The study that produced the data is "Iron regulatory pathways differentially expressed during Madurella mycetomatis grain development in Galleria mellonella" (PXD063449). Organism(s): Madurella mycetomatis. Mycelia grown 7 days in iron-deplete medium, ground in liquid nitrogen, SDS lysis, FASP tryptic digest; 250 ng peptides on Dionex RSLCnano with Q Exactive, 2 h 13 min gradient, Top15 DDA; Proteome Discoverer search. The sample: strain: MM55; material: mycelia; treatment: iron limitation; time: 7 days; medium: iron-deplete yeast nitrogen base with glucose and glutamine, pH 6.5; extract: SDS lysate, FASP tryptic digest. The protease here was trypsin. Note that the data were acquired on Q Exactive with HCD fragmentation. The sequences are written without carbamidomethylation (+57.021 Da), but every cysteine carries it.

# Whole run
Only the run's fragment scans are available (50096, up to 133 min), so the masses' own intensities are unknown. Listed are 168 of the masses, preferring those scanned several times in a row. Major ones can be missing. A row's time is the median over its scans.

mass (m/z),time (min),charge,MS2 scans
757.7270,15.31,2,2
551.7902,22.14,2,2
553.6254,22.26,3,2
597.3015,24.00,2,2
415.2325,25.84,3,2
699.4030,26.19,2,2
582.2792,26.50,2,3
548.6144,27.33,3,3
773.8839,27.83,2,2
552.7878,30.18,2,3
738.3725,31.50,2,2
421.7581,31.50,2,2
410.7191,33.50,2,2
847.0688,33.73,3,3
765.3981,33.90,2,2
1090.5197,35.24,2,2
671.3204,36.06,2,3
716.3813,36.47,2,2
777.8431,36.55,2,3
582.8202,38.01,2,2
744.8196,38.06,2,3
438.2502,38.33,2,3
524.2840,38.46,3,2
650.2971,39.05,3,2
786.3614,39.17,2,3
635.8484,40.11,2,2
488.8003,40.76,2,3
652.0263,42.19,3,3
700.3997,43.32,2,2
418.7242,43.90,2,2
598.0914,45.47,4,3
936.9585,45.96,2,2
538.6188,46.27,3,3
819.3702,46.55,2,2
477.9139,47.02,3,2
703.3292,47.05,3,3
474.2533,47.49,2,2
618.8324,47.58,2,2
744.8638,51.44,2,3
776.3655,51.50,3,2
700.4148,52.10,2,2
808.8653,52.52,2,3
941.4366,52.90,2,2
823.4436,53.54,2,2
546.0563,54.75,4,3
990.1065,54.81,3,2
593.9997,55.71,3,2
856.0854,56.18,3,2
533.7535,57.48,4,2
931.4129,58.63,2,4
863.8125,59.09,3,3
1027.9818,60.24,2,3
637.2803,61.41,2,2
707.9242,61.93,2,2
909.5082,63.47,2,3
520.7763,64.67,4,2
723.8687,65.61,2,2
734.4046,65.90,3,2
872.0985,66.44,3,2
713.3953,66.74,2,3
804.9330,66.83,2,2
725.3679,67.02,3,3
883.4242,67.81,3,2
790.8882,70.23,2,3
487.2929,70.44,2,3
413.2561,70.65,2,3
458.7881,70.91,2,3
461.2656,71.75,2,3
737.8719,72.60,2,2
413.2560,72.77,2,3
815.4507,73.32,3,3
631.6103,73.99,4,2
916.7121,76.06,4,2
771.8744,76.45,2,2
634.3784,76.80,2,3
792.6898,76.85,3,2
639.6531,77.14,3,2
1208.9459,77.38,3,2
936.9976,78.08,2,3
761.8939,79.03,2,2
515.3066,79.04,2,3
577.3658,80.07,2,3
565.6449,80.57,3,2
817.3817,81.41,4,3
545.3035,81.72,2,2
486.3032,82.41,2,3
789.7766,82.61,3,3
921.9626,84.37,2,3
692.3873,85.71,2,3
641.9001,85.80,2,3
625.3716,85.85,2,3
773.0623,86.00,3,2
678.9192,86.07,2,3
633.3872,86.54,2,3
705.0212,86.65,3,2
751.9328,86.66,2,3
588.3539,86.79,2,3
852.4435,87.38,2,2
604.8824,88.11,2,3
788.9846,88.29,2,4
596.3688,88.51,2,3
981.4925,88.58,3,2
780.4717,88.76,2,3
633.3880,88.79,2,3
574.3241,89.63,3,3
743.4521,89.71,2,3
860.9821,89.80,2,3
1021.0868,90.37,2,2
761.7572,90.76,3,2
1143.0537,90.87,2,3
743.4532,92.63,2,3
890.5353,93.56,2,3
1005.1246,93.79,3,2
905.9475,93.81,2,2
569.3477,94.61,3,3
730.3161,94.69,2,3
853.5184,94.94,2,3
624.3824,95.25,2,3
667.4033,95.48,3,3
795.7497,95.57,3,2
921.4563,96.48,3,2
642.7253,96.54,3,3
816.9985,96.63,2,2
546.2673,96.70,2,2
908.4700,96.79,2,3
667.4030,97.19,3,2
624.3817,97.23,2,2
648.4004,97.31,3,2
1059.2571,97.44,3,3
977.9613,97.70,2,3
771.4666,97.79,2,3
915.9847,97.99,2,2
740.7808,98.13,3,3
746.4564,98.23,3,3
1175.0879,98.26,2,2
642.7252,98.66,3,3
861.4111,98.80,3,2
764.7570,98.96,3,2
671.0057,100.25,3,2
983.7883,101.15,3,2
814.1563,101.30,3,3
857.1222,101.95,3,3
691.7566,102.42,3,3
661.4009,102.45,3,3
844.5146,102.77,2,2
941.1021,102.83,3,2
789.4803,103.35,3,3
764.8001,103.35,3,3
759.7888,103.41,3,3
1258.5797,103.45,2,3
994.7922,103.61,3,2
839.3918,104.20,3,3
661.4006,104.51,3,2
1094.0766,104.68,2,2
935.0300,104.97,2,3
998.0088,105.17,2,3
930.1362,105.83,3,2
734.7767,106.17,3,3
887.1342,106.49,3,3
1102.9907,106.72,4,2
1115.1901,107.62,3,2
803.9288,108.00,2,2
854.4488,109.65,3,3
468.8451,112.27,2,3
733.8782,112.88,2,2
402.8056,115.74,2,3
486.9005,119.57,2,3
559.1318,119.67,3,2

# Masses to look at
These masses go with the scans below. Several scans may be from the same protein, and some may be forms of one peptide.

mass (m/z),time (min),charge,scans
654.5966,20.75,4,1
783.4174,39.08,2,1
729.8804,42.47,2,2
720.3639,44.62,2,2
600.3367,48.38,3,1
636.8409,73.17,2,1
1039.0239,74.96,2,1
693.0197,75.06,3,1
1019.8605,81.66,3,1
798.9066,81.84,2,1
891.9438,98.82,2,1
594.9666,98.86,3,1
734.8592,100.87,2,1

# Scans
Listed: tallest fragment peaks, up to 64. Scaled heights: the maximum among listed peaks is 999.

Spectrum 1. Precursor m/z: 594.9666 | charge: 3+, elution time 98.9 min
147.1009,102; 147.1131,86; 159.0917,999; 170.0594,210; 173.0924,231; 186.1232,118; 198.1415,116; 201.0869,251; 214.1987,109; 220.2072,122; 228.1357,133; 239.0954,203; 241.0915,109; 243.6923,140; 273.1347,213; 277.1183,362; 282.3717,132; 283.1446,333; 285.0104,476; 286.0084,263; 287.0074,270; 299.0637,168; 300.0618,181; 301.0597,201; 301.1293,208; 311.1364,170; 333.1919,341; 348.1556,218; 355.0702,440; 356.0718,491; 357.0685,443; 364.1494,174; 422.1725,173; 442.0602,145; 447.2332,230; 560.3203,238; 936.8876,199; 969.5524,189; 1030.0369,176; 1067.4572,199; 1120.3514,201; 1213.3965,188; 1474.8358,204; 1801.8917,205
Best match: AEYFEAIWNVINWK [strong]
Source protein: Superoxide dismutase (MMYC01_204721, A0A175W7X9)
Peak labels: 159.0917 immonium W; 333.1919 y2; 201.0869 b2; 560.3203 y4; 173.0924 a2; 447.2332 y3; 348.1556 int. FEA; 364.1494 b3; 147.1131 y1

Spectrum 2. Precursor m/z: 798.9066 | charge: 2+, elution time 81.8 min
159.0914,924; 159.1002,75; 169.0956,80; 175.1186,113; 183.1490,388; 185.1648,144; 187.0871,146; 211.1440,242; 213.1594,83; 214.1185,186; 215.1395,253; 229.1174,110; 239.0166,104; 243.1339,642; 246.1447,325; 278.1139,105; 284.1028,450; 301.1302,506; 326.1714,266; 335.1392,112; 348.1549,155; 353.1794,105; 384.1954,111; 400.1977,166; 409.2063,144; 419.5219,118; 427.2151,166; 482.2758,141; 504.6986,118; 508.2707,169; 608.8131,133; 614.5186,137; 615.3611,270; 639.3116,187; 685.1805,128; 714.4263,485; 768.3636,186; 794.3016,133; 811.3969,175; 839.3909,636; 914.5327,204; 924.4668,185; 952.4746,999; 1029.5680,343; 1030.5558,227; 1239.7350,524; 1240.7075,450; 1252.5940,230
Best match: KAEYFEAIWNVIN [very strong]
Source protein: Superoxide dismutase (MMYC01_204721, A0A175W7X9)
Peak labels: 952.4746 b8; 159.0914 immonium W; 839.3909 b7; 246.1447 y2; 1252.5940 b10; 639.3116 b5; 811.3969 a7; 400.1977 int. WNV; 348.1549 int. FEA; 229.1174 y2-NH3

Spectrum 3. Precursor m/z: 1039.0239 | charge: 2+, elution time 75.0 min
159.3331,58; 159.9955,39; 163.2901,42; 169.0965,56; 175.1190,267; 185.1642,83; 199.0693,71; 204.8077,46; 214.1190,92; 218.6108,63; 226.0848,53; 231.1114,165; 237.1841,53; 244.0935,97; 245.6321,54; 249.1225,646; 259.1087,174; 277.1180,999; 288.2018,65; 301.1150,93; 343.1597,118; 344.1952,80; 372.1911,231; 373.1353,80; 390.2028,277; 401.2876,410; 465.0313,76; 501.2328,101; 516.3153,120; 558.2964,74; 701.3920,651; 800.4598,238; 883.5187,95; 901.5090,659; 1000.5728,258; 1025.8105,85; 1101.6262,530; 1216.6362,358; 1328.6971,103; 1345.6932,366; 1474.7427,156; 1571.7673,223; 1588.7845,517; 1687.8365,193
Best match: EFLVNEEDTVTVGQDLLR [very strong]
Source protein: dihydrolipoyllysine-residue succinyltransferase (MMYC01_207308, A0A175VT17)
Peak labels: 277.1180 b2; 901.5090 y8; 701.3920 y6; 249.1225 a2; 1101.6262 y10; 1588.7845 y14; 401.2876 y3; 1345.6932 y12; 1216.6362 y11; 390.2028 b3; 175.1190 y1; 1000.5728 y9; 800.4598 y7; 372.1911 b3-H2O; 1571.7673 y14-NH3; 1687.8365 y15; 259.1087 b2-H2O; 1474.7427 y13; 516.3153 y4; 343.1597 int. VNE; 244.0935 int. NE; 301.1150 int. GQD; 214.1190 int. VN; 373.1353 int. NEE; 288.2018 y2

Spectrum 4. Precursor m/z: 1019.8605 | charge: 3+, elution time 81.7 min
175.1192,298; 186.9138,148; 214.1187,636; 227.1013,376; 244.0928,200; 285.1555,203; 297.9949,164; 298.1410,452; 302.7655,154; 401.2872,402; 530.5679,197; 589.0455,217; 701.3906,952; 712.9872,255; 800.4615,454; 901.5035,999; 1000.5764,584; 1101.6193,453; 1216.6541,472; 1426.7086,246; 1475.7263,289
Relative to scan 3, this peptide measures about 980.53 Da heavier. The peaks in common include scan 3's y1, y3, y6, y7, y8, y9, y10 and y11.
Best match: VNAPEAGTIKEFLVNEEDTVTVGQDLLR [strong]
Source protein: dihydrolipoyllysine-residue succinyltransferase (MMYC01_207308, A0A175VT17)
Peak labels: 901.5035 y8; 701.3906 y6; 214.1187 b2; 1000.5764 y9; 1216.6541 y11; 800.4615 y7; 1101.6193 y10; 298.1410 int. APE; 401.2872 y3; 227.1013 int. PE; 175.1192 y1; 285.1555 b3; 244.0928 int. NE

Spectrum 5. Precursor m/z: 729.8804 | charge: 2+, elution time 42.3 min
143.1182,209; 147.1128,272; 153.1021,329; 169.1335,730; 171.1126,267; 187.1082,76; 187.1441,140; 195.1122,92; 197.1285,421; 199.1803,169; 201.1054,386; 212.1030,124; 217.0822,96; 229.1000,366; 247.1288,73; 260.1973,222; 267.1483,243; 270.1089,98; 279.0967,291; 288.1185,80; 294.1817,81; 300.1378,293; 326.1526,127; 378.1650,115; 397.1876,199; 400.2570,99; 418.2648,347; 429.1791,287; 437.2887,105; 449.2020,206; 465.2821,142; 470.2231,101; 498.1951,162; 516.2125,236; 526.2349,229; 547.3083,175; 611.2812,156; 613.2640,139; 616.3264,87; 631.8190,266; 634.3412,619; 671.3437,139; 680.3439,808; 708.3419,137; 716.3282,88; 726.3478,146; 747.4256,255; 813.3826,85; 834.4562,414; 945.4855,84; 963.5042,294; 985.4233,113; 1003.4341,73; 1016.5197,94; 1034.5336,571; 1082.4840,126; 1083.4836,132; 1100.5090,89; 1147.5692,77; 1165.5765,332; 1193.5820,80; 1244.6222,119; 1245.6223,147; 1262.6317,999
Best match: VPPMAESISEGTLK [very strong]
Source protein: dihydrolipoyllysine-residue succinyltransferase (MMYC01_207308, A0A175VT17)
Peak labels: 1262.6317 y12; 680.3439 y13++; 169.1335 a2; 634.3412 y6; 1034.5336 y10; 197.1285 b2; 834.4562 y8; 201.1054 int. PM-CO; 229.1000 int. PM; 418.2648 y4; 1165.5765 y11; 963.5042 y9; 300.1378 int. PMA; 429.1791 int. PMAE; 147.1128 y1; 631.8190 y12++; 747.4256 y7; 516.2125 int. PMAES; 526.2349 int. PPMAE; 260.1973 y2; 397.1876 int. PPMA; 547.3083 y5; 1245.6223 y12-H2O iso1; 671.3437 y13-H2O++; 613.2640 int. PPMAES; 326.1526 int. PPM; 1244.6222 y12-H2O; 400.2570 y4-H2O; 270.1089 int. AES-H2O; 217.0822 int. ES; 1016.5197 y10-H2O; 195.1122 int. PP; 616.3264 y6-H2O; 945.4855 y9-H2O; 294.1817 b3; 288.1185 int. AES; 1147.5692 y11-H2O

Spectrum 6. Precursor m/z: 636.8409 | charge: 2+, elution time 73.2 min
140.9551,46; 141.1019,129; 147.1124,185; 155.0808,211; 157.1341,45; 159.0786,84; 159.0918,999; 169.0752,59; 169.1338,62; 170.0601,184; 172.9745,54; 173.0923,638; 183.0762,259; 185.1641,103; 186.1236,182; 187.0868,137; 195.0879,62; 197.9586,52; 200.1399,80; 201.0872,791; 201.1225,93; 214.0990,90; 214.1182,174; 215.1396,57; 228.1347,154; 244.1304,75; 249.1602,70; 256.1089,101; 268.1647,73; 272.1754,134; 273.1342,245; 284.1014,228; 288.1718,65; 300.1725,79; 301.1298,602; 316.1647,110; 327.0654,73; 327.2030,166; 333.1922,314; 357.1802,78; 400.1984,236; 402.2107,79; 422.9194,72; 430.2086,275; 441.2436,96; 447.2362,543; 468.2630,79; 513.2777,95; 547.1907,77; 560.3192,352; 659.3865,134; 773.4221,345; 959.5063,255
Relative to scan 1, the neutral mass is about 510.21 Da lighter. The peaks in common include that scan's y1, y2, y3 and y4.
Best match: EAIWNVINWK [very strong]
Source protein: Superoxide dismutase (MMYC01_204721, A0A175W7X9)
Peak labels: 159.0918 immonium W; 201.0872 b2; 173.0923 a2; 301.1298 int. WN; 447.2362 y3; 560.3192 y4; 773.4221 y6; 333.1922 y2; 430.2086 y3-NH3; 183.0762 b2-H2O; 959.5063 y7; 273.1342 int. WN-CO; 400.1984 int. WNV; 147.1124 y1; 186.1236 int. NV-CO; 214.1182 int. NV; 327.2030 int. NVI; 228.1347 int. IN; 272.1754 int. IW-CO; 659.3865 y5; 316.1647 y2-NH3; 441.2436 int. NVIN; 513.2777 int. IWNV; 200.1399 int. IN-CO; 300.1725 int. IW

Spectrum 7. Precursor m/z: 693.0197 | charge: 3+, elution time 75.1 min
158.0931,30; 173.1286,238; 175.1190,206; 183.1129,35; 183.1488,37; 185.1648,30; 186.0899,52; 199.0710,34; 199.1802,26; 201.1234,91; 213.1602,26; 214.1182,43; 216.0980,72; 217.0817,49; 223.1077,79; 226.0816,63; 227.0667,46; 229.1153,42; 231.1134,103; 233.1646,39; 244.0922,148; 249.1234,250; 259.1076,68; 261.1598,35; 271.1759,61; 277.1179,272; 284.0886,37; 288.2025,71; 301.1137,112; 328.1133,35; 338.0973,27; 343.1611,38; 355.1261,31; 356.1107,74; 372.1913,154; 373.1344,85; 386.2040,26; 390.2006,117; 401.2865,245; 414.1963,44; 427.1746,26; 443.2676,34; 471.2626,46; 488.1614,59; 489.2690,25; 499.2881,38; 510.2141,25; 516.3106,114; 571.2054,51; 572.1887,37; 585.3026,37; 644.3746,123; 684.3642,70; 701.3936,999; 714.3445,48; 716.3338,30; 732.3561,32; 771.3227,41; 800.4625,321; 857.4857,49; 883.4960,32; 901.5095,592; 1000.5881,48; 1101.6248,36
Same neutral mass as scan 3, at another charge and at about the same time. Shared peaks include that scan's y1, y2, y3, y4, y6, y7, y8 and y10.
Best match: EFLVNEEDTVTVGQDLLR [very strong]
Source protein: dihydrolipoyllysine-residue succinyltransferase (MMYC01_207308, A0A175VT17)
Peak labels: 701.3936 y6; 901.5095 y8; 800.4625 y7; 277.1179 b2; 249.1234 a2; 401.2865 y3; 173.1286 int. TV-CO; 175.1190 y1; 372.1913 b3-H2O; 244.0922 int. NE; 644.3746 y5; 390.2006 b3; 516.3106 y4; 301.1137 int. GQD; 201.1234 int. TV; 373.1344 int. NEE; 216.0980 int. NE-CO; 288.2025 y2; 684.3642 y6-NH3; 259.1076 b2-H2O; 226.0816 int. NE-H2O; 271.1759 y2-NH3; 488.1614 int. NEED; 217.0817 int. DT; 714.3445 b6-H2O; 471.2626 b4-H2O; 414.1963 int. GQDL; 214.1182 int. VN; 233.1646 int. FL-CO; 499.2881 y4-NH3; 343.1611 int. VNE; 585.3026 b5-H2O; 1101.6248 y10; 261.1598 int. FL; 183.1129 int. TV-H2O; 199.0710 int. DT-H2O; 883.4960 y8-H2O; 732.3561 b6; 355.1261 int. NEE-H2O; 158.0931 y1-NH3; 185.1648 int. LV-CO; 386.2040 int. TVGQ; 213.1602 int. LV; 489.2690 b4

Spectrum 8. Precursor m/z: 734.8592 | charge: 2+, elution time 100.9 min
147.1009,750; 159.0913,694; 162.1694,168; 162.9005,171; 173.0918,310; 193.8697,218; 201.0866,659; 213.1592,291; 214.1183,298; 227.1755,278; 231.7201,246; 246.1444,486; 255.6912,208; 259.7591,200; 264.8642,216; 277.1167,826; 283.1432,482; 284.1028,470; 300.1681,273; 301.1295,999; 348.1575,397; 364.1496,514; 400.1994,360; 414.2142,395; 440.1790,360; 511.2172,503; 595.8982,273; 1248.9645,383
Relative to scan 1, this peptide measures about 314.17 Da lighter. Shared peaks include that scan's b2 and b3. Shifted by that mass: that scan's y4 to 246.1444 (y2 here).
Best match: AEYFEAIWNVIN [moderate]
Source protein: Superoxide dismutase (MMYC01_204721, A0A175W7X9), if the peptide is right
Peak labels: 159.0913 immonium W; 201.0866 b2; 364.1496 b3; 511.2172 b4; 246.1444 y2; 348.1575 int. FEA; 414.2142 int. IWN; 400.1994 int. WNV; 440.1790 int. EYF; 173.0918 a2

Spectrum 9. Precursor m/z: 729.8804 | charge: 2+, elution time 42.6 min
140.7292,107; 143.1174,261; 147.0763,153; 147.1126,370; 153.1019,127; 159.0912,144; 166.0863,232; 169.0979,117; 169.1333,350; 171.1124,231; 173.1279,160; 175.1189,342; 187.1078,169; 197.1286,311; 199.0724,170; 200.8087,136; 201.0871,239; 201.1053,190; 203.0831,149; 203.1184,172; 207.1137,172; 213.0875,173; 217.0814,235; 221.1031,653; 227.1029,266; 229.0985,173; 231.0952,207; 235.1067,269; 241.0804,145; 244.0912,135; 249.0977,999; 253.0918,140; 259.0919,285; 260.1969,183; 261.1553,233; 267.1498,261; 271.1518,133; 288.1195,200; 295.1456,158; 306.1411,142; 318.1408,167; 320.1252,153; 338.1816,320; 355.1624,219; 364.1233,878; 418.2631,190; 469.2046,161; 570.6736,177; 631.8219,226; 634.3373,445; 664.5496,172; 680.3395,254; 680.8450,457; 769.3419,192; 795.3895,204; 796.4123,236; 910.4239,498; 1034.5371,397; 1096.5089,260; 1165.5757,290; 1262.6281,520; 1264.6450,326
Same precursor as scan 5 and at about the same time. The peaks in common include scan 5's y2, y4, y6, y10, y11, y12, y12++ and y13++.
Best match: VPPMAESISEGTLK [very strong]
Source protein: dihydrolipoyllysine-residue succinyltransferase (MMYC01_207308, A0A175VT17)
Peak labels: 1262.6281 y12; 634.3373 y6; 1034.5371 y10; 147.1126 y1; 169.1333 a2; 197.1286 b2; 1165.5757 y11; 680.3395 y13++; 631.8219 y12++; 288.1195 int. AES; 418.2631 y4; 260.1969 y2

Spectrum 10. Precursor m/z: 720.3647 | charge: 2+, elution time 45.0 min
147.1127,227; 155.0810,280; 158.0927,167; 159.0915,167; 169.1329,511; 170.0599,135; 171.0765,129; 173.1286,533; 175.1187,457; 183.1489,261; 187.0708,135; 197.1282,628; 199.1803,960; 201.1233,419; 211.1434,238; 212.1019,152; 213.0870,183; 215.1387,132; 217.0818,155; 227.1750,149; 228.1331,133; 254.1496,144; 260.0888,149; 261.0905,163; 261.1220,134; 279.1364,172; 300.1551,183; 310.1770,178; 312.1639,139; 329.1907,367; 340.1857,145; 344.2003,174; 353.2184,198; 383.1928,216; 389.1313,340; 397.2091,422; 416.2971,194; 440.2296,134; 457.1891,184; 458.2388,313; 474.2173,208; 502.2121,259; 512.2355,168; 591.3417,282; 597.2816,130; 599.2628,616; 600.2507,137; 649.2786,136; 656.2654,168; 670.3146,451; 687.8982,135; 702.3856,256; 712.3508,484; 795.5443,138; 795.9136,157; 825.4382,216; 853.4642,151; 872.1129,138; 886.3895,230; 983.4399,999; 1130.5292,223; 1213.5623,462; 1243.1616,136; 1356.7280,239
Best match: IPVFPSEPDEPGR [strong]
Source protein: Uncharacterized protein (MMYC01_210655, A0A175VP14)
Peak labels: 983.4399 y9; 175.1187 y1; 670.3146 y6; 329.1907 y3; 458.2388 y4; 183.1489 a2; 211.1434 b2; 886.3895 y8; 158.0927 y1-NH3; 312.1639 y3-NH3; 440.2296 y4-H2O

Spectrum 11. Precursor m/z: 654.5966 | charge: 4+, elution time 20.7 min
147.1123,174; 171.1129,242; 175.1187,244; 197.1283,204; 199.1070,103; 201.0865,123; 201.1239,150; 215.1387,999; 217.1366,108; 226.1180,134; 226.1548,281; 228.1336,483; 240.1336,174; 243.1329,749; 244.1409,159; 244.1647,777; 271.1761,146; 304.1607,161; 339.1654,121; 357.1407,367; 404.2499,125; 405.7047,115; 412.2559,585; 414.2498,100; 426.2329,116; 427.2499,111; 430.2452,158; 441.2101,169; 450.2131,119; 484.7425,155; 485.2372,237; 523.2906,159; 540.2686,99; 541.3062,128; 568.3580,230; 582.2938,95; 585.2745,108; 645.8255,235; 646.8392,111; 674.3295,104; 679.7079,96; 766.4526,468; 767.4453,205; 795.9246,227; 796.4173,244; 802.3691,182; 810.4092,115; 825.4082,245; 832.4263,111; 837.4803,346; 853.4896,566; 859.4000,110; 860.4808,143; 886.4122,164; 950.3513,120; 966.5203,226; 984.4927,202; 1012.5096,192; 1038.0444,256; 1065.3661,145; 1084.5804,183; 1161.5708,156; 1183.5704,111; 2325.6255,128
Best match: IELGGAPSGDKPAAEQKEAPKEPAPK [strong]
Source protein: dihydrolipoyllysine-residue succinyltransferase (MMYC01_207308, A0A175VT17)
Peak labels: 215.1387 a2; 244.1647 y2; 243.1329 b2; 412.2559 y4; 228.1336 int. LGG; 766.4526 y7; 357.1407 int. PSGD; 837.4803 y8; 226.1548 y2-H2O; 1038.0444 b21++; 485.2372 int. PSGDK; 795.9246 y15++; 966.5203 y9; 240.1336 int. PAA; 147.1123 y1; 523.2906 b6-H2O; 226.1180 int. GAP; 426.2329 int. KEAP

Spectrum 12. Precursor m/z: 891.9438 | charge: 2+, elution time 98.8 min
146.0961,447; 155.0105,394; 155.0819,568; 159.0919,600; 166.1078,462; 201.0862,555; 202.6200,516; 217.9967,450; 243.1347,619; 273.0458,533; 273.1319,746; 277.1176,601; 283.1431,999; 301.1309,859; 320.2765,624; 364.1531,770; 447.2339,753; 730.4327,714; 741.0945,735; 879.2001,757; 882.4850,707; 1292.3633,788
The same neutral mass as scan 1, at another charge and at about the same time. Recurring here: that scan's b2, b3 and y3.
Best match: AEYFEAIWNVINWK [weak]
Source protein: Superoxide dismutase (MMYC01_204721, A0A175W7X9), if the peptide is right
Peak labels: 364.1531 b3; 447.2339 y3; 159.0919 immonium W; 201.0862 b2

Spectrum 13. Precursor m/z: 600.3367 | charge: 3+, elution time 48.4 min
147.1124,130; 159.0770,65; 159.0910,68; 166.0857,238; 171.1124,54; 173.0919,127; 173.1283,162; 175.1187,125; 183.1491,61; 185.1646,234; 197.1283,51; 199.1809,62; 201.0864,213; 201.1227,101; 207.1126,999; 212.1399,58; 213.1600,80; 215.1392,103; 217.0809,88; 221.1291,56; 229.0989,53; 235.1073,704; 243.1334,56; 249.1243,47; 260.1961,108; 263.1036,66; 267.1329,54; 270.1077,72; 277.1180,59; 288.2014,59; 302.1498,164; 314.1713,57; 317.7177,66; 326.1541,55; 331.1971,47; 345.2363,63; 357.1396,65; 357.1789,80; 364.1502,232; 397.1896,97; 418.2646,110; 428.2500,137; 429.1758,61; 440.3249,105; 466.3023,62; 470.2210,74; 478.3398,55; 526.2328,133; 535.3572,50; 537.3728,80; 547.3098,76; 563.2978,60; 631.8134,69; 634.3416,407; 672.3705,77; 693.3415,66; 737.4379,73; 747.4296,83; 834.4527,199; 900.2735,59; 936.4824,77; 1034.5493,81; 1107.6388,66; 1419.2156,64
Relative to scan 5, this peptide measures about 340.24 Da heavier. Shared peaks include that scan's y2, y4, y5, y6, y7, y8, y10 and y12++. Moved by the same mass: that scan's b2 to 537.3728 (b5 here).
Best match: VIKVPPMAESISEGTLK [very strong]
Source protein: dihydrolipoyllysine-residue succinyltransferase (MMYC01_207308, A0A175VT17)
Peak labels: 634.3416 y6; 185.1646 a2; 834.4527 y8; 526.2328 int. PPMAE; 147.1124 y1; 418.2646 y4; 260.1961 y2; 440.3249 b4; 201.1227 y4-NH3++; 397.1896 int. PPMA; 747.4296 y7; 1034.5493 y10; 537.3728 b5; 213.1600 b2; 547.3098 y5; 631.8134 y12++; 317.7177 b6++; 326.1541 int. PPM

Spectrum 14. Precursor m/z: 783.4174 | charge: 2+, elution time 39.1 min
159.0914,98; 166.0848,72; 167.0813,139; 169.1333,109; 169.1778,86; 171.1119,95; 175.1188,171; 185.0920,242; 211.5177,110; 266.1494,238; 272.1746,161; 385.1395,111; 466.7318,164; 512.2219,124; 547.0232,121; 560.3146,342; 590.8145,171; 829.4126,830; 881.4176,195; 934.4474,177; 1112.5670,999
Best match: AVSPVPSVPGDANISR [strong]
Source protein: Uncharacterized protein (MMYC01_210655, A0A175VP14)
Peak labels: 1112.5670 y11; 829.4126 y8; 560.3146 y5; 185.0920 int. SP; 175.1188 y1; 167.0813 int. SP-H2O; 171.1119 b2

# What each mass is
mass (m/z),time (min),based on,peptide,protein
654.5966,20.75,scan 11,IELGGAPSGDKPAAEQKEAPKEPAPK,dihydrolipoyllysine-residue succinyltransferase (A0A175VT17)
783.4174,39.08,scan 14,AVSPVPSVPGDANISR,Uncharacterized protein (A0A175VP14)
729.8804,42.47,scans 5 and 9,VPPMAESISEGTLK,dihydrolipoyllysine-residue succinyltransferase (A0A175VT17)
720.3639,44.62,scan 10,IPVFPSEPDEPGR,Uncharacterized protein (A0A175VP14)
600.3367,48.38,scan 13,VIKVPPMAESISEGTLK,dihydrolipoyllysine-residue succinyltransferase (A0A175VT17)
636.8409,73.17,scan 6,EAIWNVINWK,Superoxide dismutase (A0A175W7X9)
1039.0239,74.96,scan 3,EFLVNEEDTVTVGQDLLR,dihydrolipoyllysine-residue succinyltransferase (A0A175VT17)
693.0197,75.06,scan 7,EFLVNEEDTVTVGQDLLR,dihydrolipoyllysine-residue succinyltransferase (A0A175VT17)
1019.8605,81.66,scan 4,VNAPEAGTIKEFLVNEEDTVTVGQDLLR,dihydrolipoyllysine-residue succinyltransferase (A0A175VT17)
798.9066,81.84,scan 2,KAEYFEAIWNVIN,Superoxide dismutase (A0A175W7X9)
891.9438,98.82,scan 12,AEYFEAIWNVINWK (uncertain),"Superoxide dismutase (A0A175W7X9), if the peptide is right"
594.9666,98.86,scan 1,AEYFEAIWNVINWK,Superoxide dismutase (A0A175W7X9)
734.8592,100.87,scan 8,AEYFEAIWNVIN (uncertain),"Superoxide dismutase (A0A175W7X9), if the peptide is right"

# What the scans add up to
- Scans 1, 2 and 6: 3 peptides of Superoxide dismutase (MMYC01_204721, A0A175W7X9). These scans cover residues 210-224 of its 233 residues. Scans 8 and 12 may belong here too.
- Scans 3, 4, 5, 7, 9, 11 and 13: 5 peptides of dihydrolipoyllysine-residue succinyltransferase (MMYC01_207308, A0A175VT17). These scans cover residues 42-58 and 86-139 of its 424 residues.
- Scans 10 and 14: 2 peptides of Uncharacterized protein (MMYC01_210655, A0A175VP14). These scans cover residues 1289-1304 and 1495-1507 of its 1539 residues.